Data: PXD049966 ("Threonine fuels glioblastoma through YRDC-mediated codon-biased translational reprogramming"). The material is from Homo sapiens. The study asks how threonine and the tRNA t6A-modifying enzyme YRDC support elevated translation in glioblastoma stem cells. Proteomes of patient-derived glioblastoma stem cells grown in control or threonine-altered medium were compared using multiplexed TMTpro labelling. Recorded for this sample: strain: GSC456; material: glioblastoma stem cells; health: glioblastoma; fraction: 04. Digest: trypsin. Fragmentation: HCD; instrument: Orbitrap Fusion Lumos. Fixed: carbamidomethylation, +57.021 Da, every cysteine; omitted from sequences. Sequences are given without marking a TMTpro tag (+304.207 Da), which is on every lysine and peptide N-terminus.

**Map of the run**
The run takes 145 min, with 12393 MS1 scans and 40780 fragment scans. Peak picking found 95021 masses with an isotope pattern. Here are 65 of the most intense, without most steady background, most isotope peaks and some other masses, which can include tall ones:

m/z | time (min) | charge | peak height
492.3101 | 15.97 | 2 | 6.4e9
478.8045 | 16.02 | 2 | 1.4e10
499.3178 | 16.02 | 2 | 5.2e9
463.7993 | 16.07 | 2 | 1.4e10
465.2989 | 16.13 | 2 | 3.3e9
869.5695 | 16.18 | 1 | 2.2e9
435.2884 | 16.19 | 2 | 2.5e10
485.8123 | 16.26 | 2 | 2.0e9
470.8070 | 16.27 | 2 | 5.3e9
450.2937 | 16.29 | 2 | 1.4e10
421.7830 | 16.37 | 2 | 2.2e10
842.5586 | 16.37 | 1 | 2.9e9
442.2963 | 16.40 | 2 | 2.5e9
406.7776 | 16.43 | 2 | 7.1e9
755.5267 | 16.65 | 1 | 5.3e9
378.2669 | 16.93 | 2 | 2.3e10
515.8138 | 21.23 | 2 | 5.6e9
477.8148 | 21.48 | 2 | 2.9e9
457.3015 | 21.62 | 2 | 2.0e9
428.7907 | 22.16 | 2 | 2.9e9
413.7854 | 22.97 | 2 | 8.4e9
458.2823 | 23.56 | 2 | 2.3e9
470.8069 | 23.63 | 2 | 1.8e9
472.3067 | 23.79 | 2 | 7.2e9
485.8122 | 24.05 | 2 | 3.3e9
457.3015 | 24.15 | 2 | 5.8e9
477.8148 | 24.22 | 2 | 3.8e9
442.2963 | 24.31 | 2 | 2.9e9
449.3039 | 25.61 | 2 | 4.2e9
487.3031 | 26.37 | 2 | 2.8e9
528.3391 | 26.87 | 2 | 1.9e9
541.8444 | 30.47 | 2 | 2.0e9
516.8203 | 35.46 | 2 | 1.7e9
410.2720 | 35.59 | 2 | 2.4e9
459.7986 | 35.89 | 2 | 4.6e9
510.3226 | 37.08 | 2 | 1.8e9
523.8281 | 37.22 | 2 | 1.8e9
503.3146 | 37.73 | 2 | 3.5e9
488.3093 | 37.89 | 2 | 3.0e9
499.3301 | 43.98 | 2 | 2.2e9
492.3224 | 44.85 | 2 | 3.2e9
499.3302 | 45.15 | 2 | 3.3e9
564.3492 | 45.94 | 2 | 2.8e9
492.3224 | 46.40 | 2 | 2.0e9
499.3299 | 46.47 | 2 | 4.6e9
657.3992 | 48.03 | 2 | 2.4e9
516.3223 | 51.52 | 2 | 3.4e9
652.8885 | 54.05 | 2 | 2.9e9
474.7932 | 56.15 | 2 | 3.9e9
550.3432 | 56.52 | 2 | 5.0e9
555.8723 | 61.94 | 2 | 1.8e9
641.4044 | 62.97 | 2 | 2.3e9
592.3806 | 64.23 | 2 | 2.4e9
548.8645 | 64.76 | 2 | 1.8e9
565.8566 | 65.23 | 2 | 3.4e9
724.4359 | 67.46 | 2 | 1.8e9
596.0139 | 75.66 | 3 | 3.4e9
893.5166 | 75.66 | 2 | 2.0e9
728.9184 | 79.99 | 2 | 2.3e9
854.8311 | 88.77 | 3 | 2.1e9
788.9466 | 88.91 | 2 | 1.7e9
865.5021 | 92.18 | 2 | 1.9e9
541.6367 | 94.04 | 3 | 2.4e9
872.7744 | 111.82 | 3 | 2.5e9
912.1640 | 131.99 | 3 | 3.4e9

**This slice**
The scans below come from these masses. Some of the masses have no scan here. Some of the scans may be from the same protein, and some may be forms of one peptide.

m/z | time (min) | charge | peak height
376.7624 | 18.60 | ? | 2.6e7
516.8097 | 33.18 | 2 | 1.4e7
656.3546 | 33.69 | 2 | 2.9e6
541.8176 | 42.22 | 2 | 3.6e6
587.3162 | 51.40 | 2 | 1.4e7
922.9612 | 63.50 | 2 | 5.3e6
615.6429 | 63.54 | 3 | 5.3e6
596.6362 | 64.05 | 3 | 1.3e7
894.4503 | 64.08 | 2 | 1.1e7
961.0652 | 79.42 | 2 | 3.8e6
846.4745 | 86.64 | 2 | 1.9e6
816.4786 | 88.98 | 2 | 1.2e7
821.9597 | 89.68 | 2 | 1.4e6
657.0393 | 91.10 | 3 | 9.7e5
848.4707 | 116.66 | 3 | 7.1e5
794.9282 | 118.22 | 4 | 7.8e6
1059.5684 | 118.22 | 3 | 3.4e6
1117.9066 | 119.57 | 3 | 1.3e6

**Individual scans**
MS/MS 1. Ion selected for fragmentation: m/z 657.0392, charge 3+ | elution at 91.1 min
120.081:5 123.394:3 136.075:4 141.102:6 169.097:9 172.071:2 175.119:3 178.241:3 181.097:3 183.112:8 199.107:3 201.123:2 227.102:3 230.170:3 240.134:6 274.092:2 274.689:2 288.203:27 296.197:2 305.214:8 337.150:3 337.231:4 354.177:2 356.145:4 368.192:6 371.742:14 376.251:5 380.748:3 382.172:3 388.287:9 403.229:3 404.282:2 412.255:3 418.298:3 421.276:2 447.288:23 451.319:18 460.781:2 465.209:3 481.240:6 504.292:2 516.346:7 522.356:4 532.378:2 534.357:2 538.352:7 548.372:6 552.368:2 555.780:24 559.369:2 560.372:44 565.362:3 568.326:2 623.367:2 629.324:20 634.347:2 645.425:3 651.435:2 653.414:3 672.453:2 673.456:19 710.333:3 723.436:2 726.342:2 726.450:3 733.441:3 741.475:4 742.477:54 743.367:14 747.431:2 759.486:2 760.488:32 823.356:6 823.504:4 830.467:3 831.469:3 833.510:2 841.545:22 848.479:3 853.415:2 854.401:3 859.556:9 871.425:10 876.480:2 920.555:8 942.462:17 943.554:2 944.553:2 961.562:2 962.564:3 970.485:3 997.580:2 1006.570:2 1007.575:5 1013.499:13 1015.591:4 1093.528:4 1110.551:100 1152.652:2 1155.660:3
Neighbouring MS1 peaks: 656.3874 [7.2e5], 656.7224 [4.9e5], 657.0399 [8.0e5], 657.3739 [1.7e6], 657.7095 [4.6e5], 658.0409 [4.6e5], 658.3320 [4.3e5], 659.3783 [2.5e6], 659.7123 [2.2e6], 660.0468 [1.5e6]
Peptide call: AAILSVPAAQNPEDLR
How sure: high, 99%
From: GATOR1 complex protein NPRL3 (NPRL3, Q12980)
Identified fragments: 141.102 is int. PA-CO; 169.097 is int. PA; 175.119 is y(1); 183.112 is int. LS-H2O; 199.107 is int. PE-CO; 201.123 is int. LS; 227.102 is int. PE; 240.134 is int. PAA; 288.203 is y(2); 305.214 is whole tag; 368.192 is int. PAAQ; 376.251 is b(1); 403.229 is y(3); 447.288 is b(2); 532.378 is a(3); 555.780 is y(10)²⁺; 560.372 is b(3); 629.324 is y(5); 673.456 is b(4); 726.342 is y(6)-NH3; 742.477 is b(5)-H2O; 743.367 is y(6); 760.488 is b(5); 841.545 is b(6)-H2O; 853.415 is y(7)-H2O; 854.401 is y(7)-NH3; 859.556 is b(6); 871.425 is y(7); 942.462 is y(8); 1013.499 is y(9); 1093.528 is y(10)-NH3; 1110.551 is y(10)

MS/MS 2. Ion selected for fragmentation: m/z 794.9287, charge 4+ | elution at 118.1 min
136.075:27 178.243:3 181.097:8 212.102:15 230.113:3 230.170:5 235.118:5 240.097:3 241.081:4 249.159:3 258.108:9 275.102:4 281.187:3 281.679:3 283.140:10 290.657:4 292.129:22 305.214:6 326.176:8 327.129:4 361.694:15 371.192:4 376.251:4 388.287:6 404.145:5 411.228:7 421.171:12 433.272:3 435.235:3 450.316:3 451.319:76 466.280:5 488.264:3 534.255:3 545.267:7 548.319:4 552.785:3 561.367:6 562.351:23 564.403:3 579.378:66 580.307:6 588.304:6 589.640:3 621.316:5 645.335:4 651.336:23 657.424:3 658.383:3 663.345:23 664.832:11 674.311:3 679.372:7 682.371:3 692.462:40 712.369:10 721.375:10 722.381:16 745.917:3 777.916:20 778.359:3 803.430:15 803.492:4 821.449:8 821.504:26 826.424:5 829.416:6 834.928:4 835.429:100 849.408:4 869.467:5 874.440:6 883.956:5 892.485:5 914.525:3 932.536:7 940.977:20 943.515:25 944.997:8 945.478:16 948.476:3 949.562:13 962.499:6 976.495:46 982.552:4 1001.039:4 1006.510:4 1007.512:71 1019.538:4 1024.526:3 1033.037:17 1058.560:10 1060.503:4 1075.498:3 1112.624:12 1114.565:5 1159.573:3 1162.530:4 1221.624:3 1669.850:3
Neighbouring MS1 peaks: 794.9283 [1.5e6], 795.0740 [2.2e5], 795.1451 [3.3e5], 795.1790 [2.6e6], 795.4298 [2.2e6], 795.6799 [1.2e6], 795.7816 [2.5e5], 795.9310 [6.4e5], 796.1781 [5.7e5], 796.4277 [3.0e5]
Peptide call: AGM[Oxidation]AAVADPHSLLDPNAIYQELQK
How sure: high, 99%
From: Long-chain fatty acid transport protein 1 (SLC27A1, Q6PCB7)
Identified fragments: 136.075 is imm. Y; 212.102 is int. PN; 230.113 is int. QE-CO; 235.118 is int. PH; 240.097 is int. QE-H2O; 258.108 is int. QE; 281.679 is y(2)-NH3²⁺; 283.140 is int. PNA; 292.129 is int. YQ; 305.214 is whole tag; 327.129 is int. DPN; 371.192 is int. QEL; 376.251 is b(1); 421.171 is int. YQE; 433.272 is b(2); 435.235 is int. PHSL; 451.319 is y(1); 466.280 is y(5)-H2O²⁺; 534.255 is int. IYQE; 548.319 is int. PHSLL; 561.367 is y(2)-H2O; 562.351 is y(2)-NH3; 579.378 is y(2); 580.307 is b(3); 621.316 is b(10)²⁺; 658.383 is b(5)-CH4SO; 663.345 is int. PHSLLD; 664.832 is b(11)²⁺; 692.462 is y(3); 712.369 is b(12)-H2O²⁺; 721.375 is b(12)²⁺; 722.381 is b(5); 745.917 is y(10)-NH3²⁺; 777.916 is b(13)²⁺; 803.492 is y(4)-H2O; 821.449 is b(6); 821.504 is y(4); 826.424 is b(14)-H2O²⁺; 835.429 is b(14)²⁺; 883.956 is b(15)²⁺; 892.485 is b(7); 932.536 is y(5)-NH3; 940.977 is b(16)²⁺; 943.515 is b(8)-CH4SO; 949.562 is y(5); 976.495 is b(17)²⁺; 1007.512 is b(8); 1024.526 is b(18)-NH3²⁺; 1033.037 is b(18)²⁺; 1112.624 is y(6); 1114.565 is b(19)²⁺; 1669.850 is b(14)

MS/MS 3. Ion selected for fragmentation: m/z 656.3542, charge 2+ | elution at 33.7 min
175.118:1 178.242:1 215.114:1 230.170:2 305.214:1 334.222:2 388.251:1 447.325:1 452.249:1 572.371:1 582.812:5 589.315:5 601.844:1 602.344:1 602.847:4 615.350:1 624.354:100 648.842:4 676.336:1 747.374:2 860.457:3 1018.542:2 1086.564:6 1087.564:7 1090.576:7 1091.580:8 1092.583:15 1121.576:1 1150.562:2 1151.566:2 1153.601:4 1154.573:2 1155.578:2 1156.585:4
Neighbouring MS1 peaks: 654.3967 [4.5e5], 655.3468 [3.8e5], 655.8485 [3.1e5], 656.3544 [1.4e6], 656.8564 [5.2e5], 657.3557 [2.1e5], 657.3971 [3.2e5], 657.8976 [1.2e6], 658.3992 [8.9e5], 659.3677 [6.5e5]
Peptide call: M[Oxidation]LASQASAGR
How sure: fairly high, 90%
From: Integrator complex subunit 1 (INTS1, Q8N201)
Identified fragments: 175.118 is y(1); 215.114 is y(2)-NH3; 305.214 is whole tag; 452.249 is b(1); 572.371 is b(3)-CH4SO; 624.354 is p-CH4SO²⁺; 676.336 is y(7); 747.374 is y(8); 860.457 is y(9)

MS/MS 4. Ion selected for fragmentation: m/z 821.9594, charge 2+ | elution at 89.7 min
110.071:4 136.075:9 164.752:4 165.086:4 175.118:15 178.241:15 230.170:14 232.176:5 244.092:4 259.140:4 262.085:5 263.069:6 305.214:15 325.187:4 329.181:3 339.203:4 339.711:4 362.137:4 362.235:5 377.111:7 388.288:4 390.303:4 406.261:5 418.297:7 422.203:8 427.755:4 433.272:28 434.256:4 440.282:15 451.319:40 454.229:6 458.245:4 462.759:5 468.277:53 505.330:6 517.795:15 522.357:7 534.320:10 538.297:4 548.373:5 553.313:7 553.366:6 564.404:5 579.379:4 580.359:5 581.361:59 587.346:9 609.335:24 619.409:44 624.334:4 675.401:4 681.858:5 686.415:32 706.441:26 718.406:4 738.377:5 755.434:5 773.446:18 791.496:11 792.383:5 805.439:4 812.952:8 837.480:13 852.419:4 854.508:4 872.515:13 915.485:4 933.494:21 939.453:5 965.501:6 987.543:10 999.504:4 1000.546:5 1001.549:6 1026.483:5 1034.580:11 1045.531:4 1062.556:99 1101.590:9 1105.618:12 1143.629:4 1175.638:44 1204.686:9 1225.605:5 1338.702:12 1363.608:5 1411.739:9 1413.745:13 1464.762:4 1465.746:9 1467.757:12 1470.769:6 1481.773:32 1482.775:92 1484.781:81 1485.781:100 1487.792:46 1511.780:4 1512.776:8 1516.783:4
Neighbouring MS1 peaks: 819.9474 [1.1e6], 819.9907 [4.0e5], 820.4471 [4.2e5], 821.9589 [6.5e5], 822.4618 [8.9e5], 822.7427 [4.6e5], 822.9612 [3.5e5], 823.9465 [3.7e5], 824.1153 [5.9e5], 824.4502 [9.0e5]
Peptide call: YLPLNEAVYTR
How sure: high, 99%
From: Long-chain fatty acid transport protein 1 (SLC27A1, Q6PCB7)
Identified fragments: 136.075 is imm. Y; 175.118 is y(1); 259.140 is y(2)-NH3; 305.214 is whole tag; 325.187 is int. PLN; 422.203 is y(3)-NH3; 440.282 is a(1); 454.229 is int. PLNE; 468.277 is b(1); 538.297 is y(4); 553.366 is a(2); 581.361 is b(2); 609.335 is y(5); 624.334 is int. PLNEAV; 738.377 is y(6); 791.496 is b(4); 812.952 is p-H2O²⁺; 852.419 is y(7); 965.501 is y(8); 1034.580 is b(6); 1045.531 is y(9)-NH3; 1062.556 is y(9); 1105.618 is b(7); 1175.638 is y(10); 1204.686 is b(8)

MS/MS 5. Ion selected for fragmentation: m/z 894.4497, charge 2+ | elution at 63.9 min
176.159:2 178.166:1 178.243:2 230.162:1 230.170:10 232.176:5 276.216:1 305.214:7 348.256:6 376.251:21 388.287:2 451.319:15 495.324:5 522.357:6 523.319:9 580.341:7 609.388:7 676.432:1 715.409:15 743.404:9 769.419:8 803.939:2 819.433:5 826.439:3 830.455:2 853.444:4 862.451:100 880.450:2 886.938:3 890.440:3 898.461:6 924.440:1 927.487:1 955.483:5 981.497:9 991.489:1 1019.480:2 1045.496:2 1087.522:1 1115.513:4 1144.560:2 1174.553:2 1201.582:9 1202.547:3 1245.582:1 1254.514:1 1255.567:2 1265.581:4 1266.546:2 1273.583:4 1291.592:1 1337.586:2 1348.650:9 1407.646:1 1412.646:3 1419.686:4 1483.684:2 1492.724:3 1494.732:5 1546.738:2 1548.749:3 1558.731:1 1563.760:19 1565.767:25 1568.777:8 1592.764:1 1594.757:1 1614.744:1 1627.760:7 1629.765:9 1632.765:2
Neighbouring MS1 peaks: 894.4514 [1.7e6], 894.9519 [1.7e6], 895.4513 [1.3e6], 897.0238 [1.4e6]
Peptide call: AFGYM[Oxidation]ECSAK
How sure: high, 99%
From: Transforming protein RhoA (RHOA, P61586)
Identified fragments: 305.214 is whole tag; 348.256 is a(1); 376.251 is b(1); 451.319 is y(1); 495.324 is a(2); 522.357 is y(2); 523.319 is b(2); 580.341 is b(3); 609.388 is y(3); 715.409 is a(4); 743.404 is b(4); 769.419 is y(4); 826.439 is b(5)-CH4SO; 862.451 is p-CH4SO²⁺; 880.450 is y(5)-H2O; 890.440 is b(5); 898.461 is y(5); 955.483 is b(6)-CH4SO; 981.497 is y(6)-CH4SO; 991.489 is a(6); 1019.480 is b(6); 1045.496 is y(6); 1115.513 is b(7)-CH4SO; 1144.560 is y(7)-CH4SO; 1201.582 is y(8)-CH4SO; 1202.547 is b(8)-CH4SO; 1265.581 is y(8); 1266.546 is b(8); 1273.583 is b(9)-CH4SO; 1337.586 is b(9); 1348.650 is y(9)-CH4SO; 1412.646 is y(9)

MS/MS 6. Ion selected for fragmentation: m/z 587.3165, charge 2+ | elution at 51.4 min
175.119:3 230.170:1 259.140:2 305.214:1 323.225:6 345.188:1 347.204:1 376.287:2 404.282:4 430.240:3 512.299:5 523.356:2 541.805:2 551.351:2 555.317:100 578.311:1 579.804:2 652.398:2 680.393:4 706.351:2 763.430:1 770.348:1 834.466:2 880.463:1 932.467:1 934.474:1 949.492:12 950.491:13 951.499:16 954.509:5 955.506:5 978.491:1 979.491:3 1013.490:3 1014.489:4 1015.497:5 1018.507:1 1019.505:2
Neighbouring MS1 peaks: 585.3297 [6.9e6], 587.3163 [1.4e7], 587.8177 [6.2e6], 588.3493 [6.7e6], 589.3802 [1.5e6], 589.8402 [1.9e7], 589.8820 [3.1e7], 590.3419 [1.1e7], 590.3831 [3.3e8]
Peptide call: VFEM[Oxidation]ATR
How sure: low, 60%
Lower-ranked matches: another sequence or form [low, 40%]
From: Transforming protein RhoA (RHOA, P61586) (or a close relative), if the peptide is right
Identified fragments: 175.119 is y(1); 259.140 is y(2)-NH3; 305.214 is whole tag; 347.204 is y(3); 376.287 is a(1); 404.282 is b(1); 430.240 is y(4)-CH4SO; 523.356 is a(2); 551.351 is b(2); 555.317 is p-CH4SO²⁺; 578.311 is p-H2O²⁺; 652.398 is a(3); 680.393 is b(3); 706.351 is y(6)-CH4SO; 763.430 is b(4)-CH4SO; 770.348 is y(6); 834.466 is b(5)-CH4SO; 880.463 is b(5)-H2O

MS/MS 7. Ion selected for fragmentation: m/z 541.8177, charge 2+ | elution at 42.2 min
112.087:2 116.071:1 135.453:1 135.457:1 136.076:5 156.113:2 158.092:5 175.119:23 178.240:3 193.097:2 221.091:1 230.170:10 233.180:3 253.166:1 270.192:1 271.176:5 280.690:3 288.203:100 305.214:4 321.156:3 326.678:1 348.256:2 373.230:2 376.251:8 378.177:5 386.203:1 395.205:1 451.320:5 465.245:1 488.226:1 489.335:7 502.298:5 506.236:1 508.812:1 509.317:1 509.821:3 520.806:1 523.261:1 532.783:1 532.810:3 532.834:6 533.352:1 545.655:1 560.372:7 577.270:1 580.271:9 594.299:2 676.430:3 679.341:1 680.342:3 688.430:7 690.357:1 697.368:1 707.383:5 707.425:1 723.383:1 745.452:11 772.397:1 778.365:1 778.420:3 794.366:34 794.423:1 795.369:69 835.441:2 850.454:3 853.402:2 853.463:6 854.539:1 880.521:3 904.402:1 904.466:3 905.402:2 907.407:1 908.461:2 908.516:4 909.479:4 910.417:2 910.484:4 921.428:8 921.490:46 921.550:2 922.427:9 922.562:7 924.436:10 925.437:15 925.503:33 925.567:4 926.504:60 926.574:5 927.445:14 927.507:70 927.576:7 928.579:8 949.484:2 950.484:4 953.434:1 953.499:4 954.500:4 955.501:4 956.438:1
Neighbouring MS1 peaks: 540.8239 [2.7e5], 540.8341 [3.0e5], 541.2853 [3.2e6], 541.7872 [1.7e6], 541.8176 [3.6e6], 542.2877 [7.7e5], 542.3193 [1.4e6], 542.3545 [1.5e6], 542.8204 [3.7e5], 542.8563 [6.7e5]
Peptide call: ALAQGYR
How sure: fairly high, 90%
From: 2-methoxy-6-polyprenyl-1,4-benzoquinol methylase, mitochondrial (COQ5, Q5HYK3)
Identified fragments: 112.087 is imm. R-NH3; 136.076 is imm. Y; 158.092 is y(1)-NH3; 175.119 is y(1); 305.214 is whole tag; 321.156 is y(2)-NH3; 348.256 is a(1); 376.251 is b(1); 378.177 is y(3)-NH3; 395.205 is y(3); 489.335 is b(2); 506.236 is y(4)-NH3; 523.261 is y(4); 532.810 is p-H2O²⁺; 560.372 is b(3); 577.270 is y(5)-NH3; 594.299 is y(5); 688.430 is b(4); 690.357 is y(6)-NH3; 707.383 is y(6); 745.452 is b(5); 880.521 is a(6); 908.516 is b(6)

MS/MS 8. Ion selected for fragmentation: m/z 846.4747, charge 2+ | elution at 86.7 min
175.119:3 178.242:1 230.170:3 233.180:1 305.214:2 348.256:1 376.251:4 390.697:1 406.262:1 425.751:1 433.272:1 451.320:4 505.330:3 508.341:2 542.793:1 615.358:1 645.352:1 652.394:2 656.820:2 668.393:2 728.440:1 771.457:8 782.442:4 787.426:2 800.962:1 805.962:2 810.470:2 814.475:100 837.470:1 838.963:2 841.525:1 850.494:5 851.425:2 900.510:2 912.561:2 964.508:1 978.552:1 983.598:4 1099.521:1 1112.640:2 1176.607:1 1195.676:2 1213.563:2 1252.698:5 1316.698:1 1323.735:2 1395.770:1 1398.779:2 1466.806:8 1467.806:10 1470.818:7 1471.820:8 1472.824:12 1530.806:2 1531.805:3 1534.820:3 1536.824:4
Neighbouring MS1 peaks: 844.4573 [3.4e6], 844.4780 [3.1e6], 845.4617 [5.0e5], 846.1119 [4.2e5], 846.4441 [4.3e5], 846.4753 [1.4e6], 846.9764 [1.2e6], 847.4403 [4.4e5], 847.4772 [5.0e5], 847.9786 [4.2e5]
Peptide call: AGM[Oxidation]EAALLNVNLR
How sure: fairly high, 90%
From: Long-chain fatty acid transport protein 1 (SLC27A1, Q6PCB7)
Identified fragments: 175.119 is y(1); 305.214 is whole tag; 348.256 is a(1); 376.251 is b(1); 433.272 is b(2); 615.358 is y(5); 645.352 is b(4)-CH4SO; 728.440 is y(6); 787.426 is b(6)-CH4SO; 814.475 is p-CH4SO²⁺; 837.470 is p-H2O²⁺; 841.525 is y(7); 851.425 is b(6); 900.510 is b(7)-CH4SO; 912.561 is y(8); 964.508 is b(7); 983.598 is y(9); 1112.640 is y(10); 1195.676 is y(11)-CH4SO; 1252.698 is y(12)-CH4SO; 1316.698 is y(12)

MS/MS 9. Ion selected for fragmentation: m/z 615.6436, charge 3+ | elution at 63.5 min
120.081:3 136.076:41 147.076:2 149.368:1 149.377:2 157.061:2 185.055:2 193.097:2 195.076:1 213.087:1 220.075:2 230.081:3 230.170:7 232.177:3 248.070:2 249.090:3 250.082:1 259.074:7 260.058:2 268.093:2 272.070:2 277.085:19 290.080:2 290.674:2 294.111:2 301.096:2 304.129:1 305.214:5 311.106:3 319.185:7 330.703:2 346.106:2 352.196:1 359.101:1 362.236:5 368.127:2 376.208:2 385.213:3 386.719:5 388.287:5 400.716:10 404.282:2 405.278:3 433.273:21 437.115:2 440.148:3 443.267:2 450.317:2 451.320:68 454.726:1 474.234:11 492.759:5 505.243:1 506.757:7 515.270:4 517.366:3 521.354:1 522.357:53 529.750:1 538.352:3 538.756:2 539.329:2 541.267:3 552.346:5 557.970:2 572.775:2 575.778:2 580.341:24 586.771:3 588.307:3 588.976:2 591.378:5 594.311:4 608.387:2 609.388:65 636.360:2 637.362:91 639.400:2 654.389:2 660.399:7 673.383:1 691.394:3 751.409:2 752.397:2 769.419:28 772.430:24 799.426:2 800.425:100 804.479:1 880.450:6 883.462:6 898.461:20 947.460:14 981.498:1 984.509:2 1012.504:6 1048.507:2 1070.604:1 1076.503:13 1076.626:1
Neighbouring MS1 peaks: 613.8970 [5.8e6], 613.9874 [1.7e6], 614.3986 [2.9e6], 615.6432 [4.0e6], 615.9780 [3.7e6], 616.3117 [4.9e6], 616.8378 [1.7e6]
Against scan 5, the neutral mass is about 57.02 Da heavier. Shared peaks include that scan's y(1), y(2), y(3), y(4) and y(5). Shifted by that mass: that scan's b(1) to 433.273 (b(2) here), b(2) to 580.341 (b(3) here), b(3) to 637.362 (b(4) here), b(4) to 800.425 (b(5) here), b(5) to 947.460 (b(6) here).
Peptide call: GAFGYM[Oxidation]ECSAK
How sure: high, 99%
From: Transforming protein RhoA (RHOA, P61586)
Identified fragments: 120.081 is imm. F; 136.076 is imm. Y; 220.075 is int. CS-CO; 248.070 is int. CS; 249.090 is int. M[Oxidation]E-CO; 259.074 is int. M[Oxidation]E-H2O; 272.070 is int. EC-H2O; 277.085 is int. M[Oxidation]E; 290.080 is int. EC; 305.214 is whole tag; 311.106 is int. YM[Oxidation]; 362.236 is b(1); 368.127 is int. GYM[Oxidation]; 376.208 is y(4)-H2O²⁺; 385.213 is y(4)²⁺; 405.278 is a(2); 433.273 is b(2); 437.115 is int. M[Oxidation]EC; 440.148 is int. YM[Oxidation]E; 451.320 is y(1); 522.357 is y(2); 552.346 is a(3); 580.341 is b(3); 591.378 is y(3)-H2O; 594.311 is p-CH4SO³⁺; 609.388 is y(3); 637.362 is b(4); 751.409 is y(4)-H2O; 752.397 is y(4)-NH3; 769.419 is y(4); 772.430 is a(5); 800.425 is b(5); 880.450 is y(5)-H2O; 883.462 is b(6)-CH4SO; 898.461 is y(5); 947.460 is b(6); 981.498 is y(6)-CH4SO; 1012.504 is b(7)-CH4SO; 1048.507 is a(7); 1076.503 is b(7)

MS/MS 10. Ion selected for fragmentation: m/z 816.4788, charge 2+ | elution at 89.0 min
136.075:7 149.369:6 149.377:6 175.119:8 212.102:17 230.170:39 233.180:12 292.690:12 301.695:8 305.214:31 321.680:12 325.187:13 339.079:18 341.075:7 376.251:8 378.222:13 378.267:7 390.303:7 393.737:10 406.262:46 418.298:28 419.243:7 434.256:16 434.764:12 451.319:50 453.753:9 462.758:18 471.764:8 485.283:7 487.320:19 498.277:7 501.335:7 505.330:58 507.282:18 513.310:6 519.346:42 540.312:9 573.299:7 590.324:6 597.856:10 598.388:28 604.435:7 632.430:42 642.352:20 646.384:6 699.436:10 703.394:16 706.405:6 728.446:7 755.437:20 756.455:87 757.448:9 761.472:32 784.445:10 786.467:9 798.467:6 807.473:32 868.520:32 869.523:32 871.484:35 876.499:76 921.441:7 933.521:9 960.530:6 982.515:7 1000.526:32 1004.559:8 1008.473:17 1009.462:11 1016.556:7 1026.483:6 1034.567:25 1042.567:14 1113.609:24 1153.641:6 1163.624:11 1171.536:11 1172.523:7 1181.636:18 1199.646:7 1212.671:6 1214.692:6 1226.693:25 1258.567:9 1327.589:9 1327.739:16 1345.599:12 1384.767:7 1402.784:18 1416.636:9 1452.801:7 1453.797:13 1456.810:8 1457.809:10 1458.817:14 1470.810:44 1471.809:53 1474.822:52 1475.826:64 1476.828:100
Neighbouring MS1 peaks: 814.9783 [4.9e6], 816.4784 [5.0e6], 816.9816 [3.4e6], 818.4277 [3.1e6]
Peptide call: TLLEDGTFK
How sure: high, 99%
From: NmrA-like family domain-containing protein 1 (NMRAL1, Q9HBL8)
Identified fragments: 305.214 is whole tag; 378.267 is a(1); 406.262 is b(1); 451.319 is y(1); 501.335 is b(2)-H2O; 519.346 is b(2); 598.388 is y(2); 604.435 is a(3); 632.430 is b(3); 699.436 is y(3); 756.455 is y(4); 761.472 is b(4); 807.473 is p-H2O²⁺; 871.484 is y(5); 876.499 is b(5); 933.521 is b(6); 982.515 is y(6)-H2O; 1000.526 is y(6); 1016.556 is b(7)-H2O; 1034.567 is b(7); 1113.609 is y(7); 1153.641 is a(8); 1163.624 is b(8)-H2O; 1181.636 is b(8); 1226.693 is y(8)

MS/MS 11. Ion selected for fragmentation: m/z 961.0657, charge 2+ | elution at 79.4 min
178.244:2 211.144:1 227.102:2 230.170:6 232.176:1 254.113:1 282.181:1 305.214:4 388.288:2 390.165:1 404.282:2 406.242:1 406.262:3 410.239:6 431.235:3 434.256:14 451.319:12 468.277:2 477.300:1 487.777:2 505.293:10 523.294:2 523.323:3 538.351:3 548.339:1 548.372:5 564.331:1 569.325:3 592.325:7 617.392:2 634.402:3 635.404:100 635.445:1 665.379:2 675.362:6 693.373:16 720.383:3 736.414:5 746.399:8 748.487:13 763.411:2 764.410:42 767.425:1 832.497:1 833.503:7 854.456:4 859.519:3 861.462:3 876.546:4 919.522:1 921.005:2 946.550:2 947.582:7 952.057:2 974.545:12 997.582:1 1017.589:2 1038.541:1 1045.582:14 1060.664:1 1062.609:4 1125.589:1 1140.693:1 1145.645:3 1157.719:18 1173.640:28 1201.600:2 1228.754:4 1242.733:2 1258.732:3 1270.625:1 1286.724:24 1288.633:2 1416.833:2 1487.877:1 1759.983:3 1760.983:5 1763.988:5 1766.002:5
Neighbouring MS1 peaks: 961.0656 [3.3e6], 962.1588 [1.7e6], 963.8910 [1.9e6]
Peptide call: EASTAPLAQIPSK
How sure: high, 99%
From: Long-chain fatty acid transport protein 1 (SLC27A1, Q6PCB7)
Identified fragments: 211.144 is int. PL; 282.181 is int. APL; 305.214 is whole tag; 406.262 is a(1); 410.239 is int. PLAQ; 434.256 is b(1); 451.319 is y(1); 477.300 is a(2); 505.293 is b(2); 523.323 is int. PLAQI; 538.351 is y(2); 564.331 is a(3); 592.325 is b(3); 617.392 is y(3)-H2O; 635.404 is y(3); 665.379 is a(4); 675.362 is b(4)-H2O; 693.373 is b(4); 736.414 is a(5); 746.399 is b(5)-H2O; 748.487 is y(4); 764.410 is b(5); 859.519 is y(5)-NH3; 861.462 is b(6); 876.546 is y(5); 946.550 is a(7); 947.582 is y(6); 952.057 is p-H2O²⁺; 974.545 is b(7); 1017.589 is a(8); 1045.582 is b(8); 1060.664 is y(7); 1140.693 is y(8)-NH3; 1145.645 is a(9); 1157.719 is y(8); 1173.640 is b(9); 1228.754 is y(9); 1258.732 is a(10); 1286.724 is b(10); 1416.833 is y(11); 1487.877 is y(12)
Likely interfering peptide: YTPTSPSYSPSSPEYTPTSPK (3+), giving 548.372 is y(2); 569.325 is b(2); 767.425 is b(4); 833.503 is y(5); 854.456 is b(5); 1038.541 is b(7); 1201.600 is b(8); 1288.633 is b(9)

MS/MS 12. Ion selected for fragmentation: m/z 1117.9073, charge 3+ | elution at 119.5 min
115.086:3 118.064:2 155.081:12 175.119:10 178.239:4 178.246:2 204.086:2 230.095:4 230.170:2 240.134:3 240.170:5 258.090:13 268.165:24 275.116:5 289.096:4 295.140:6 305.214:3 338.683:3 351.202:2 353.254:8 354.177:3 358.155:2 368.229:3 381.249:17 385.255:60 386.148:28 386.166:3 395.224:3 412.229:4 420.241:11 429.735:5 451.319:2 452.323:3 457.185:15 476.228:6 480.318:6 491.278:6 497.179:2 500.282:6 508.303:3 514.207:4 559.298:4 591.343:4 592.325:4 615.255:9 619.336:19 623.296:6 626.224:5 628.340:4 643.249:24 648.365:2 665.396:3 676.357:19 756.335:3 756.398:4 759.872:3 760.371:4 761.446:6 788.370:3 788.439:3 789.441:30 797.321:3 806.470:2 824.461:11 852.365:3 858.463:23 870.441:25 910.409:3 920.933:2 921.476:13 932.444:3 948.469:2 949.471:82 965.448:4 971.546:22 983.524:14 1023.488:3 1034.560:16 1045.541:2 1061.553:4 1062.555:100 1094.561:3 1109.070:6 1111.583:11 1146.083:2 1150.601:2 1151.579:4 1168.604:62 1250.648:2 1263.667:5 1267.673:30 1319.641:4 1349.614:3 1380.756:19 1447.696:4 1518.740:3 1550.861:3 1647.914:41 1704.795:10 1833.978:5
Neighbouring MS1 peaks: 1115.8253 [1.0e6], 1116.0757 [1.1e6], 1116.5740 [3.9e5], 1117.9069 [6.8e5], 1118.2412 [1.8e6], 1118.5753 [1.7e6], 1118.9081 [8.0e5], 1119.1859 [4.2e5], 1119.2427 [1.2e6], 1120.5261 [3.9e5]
Peptide call: DAQGLCIPCQAGEPGLLVGQINQQDPLR
How sure: high, 99%
From: Long-chain fatty acid transport protein 1 (SLC27A1, Q6PCB7)
Identified fragments: 155.081 is int. PG; 175.119 is y(1); 230.095 is int. PC-CO; 258.090 is int. PC; 268.165 is int. PGL; 289.096 is int. CQ; 305.214 is whole tag; 368.229 is y(3)-NH3; 381.249 is int. PGLL; 385.255 is y(3); 386.148 is int. PCQ; 386.166 is int. QAGE; 420.241 is b(1); 457.185 is int. PCQA; 480.318 is int. PGLLV; 491.278 is b(2); 500.282 is y(4); 514.207 is int. PCQAG; 591.343 is a(3); 619.336 is b(3); 628.340 is y(5); 643.249 is int. PCQAGE; 648.365 is a(4); 676.357 is b(4); 756.398 is y(6); 761.446 is a(5); 789.441 is b(5); 824.461 is y(15)²⁺; 870.441 is y(7); 921.476 is a(6); 932.444 is b(6)-NH3; 949.471 is b(6); 983.524 is y(8); 1034.560 is a(7); 1062.555 is b(7); 1094.561 is y(9)-NH3; 1111.583 is y(9); 1150.601 is y(10)-H2O; 1151.579 is y(10)-NH3; 1168.604 is y(10); 1250.648 is y(11)-NH3; 1267.673 is y(11); 1319.641 is b(9); 1380.756 is y(12); 1447.696 is b(10); 1518.740 is b(11); 1550.861 is y(14); 1647.914 is y(15); 1704.795 is b(13); 1833.978 is y(17)

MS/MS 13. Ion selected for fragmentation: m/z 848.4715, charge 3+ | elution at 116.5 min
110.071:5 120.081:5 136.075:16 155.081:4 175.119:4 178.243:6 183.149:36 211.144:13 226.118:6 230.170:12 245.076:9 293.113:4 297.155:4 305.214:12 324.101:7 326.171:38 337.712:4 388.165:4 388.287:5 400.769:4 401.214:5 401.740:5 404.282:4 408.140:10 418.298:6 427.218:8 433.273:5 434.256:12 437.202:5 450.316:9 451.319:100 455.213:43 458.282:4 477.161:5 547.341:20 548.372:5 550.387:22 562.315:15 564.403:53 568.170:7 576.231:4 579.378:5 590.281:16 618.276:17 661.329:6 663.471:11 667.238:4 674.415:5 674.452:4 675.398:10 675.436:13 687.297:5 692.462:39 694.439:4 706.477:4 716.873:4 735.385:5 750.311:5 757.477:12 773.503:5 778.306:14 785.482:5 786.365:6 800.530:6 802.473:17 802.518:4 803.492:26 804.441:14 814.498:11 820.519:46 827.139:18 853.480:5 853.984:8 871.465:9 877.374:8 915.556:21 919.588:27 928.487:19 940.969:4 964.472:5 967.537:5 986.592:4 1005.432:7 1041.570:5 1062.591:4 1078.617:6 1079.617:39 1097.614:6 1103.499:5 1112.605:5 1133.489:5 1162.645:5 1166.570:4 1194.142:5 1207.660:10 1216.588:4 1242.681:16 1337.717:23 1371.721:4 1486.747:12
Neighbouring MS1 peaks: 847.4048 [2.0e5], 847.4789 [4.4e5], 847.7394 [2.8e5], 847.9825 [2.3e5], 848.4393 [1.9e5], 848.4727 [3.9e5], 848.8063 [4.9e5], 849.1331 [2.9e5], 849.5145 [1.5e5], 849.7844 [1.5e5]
Peptide call: ELPLGPADAM[Oxidation]ELADHLVK
How sure: high, 99%
From: Integrator complex subunit 1 (INTS1, Q8N201)
Identified fragments: 110.071 is imm. H; 226.118 is int. GPA; 305.214 is whole tag; 400.769 is y(4)²⁺; 434.256 is b(1); 451.319 is y(1); 458.282 is y(5)²⁺; 547.341 is b(2); 550.387 is y(2); 663.471 is y(3); 757.477 is b(4); 800.530 is y(4); 814.498 is b(5); 827.139 is p-CH4SO³⁺; 915.556 is y(5); 940.969 is b(15)²⁺; 986.592 is y(6); 1097.614 is b(8)

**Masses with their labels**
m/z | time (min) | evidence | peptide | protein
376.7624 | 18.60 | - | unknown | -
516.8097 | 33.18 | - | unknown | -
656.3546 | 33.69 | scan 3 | M[Oxidation]LASQASAGR | INTS1
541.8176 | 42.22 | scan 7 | ALAQGYR | COQ5
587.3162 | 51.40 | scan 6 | VFEM[Oxidation]ATR (uncertain) | RHOA (or a close relative), if the peptide is right
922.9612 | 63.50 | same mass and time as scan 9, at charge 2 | GAFGYM[Oxidation]ECSAK | RHOA
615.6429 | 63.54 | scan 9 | GAFGYM[Oxidation]ECSAK | RHOA
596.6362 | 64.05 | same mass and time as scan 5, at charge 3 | AFGYM[Oxidation]ECSAK | RHOA
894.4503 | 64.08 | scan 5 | AFGYM[Oxidation]ECSAK | RHOA
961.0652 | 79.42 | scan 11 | EASTAPLAQIPSK | SLC27A1
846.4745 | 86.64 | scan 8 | AGM[Oxidation]EAALLNVNLR | SLC27A1
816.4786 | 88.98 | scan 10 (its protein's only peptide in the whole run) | TLLEDGTFK | NMRAL1 (rests on one peptide)
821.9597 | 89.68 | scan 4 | YLPLNEAVYTR | SLC27A1
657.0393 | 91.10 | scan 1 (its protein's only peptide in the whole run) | AAILSVPAAQNPEDLR | NPRL3 (rests on one peptide)
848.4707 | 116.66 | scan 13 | ELPLGPADAM[Oxidation]ELADHLVK | INTS1
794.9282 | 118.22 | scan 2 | AGM[Oxidation]AAVADPHSLLDPNAIYQELQK | SLC27A1
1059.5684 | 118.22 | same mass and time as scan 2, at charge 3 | AGM[Oxidation]AAVADPHSLLDPNAIYQELQK | SLC27A1
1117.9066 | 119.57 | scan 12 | DAQGLCIPCQAGEPGLLVGQINQQDPLR | SLC27A1

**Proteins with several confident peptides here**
- Scans 2, 4, 8, 11 and 12: 5 peptides of Long-chain fatty acid transport protein 1 (SLC27A1, Q6PCB7). These scans cover residues 151-163, 226-238, 434-461, 551-574 and 628-638 of its 646 residues.
- Scans 3 and 13: 2 peptides of Integrator complex subunit 1 (INTS1, Q8N201). These scans cover residues 664-681 and 1483-1492 of its 2190 residues.
- Scans 5 and 9: 2 peptides of Transforming protein RhoA (RHOA, P61586). These scans cover residues 152-162 of its 193 residues. Scan 6 may belong here too.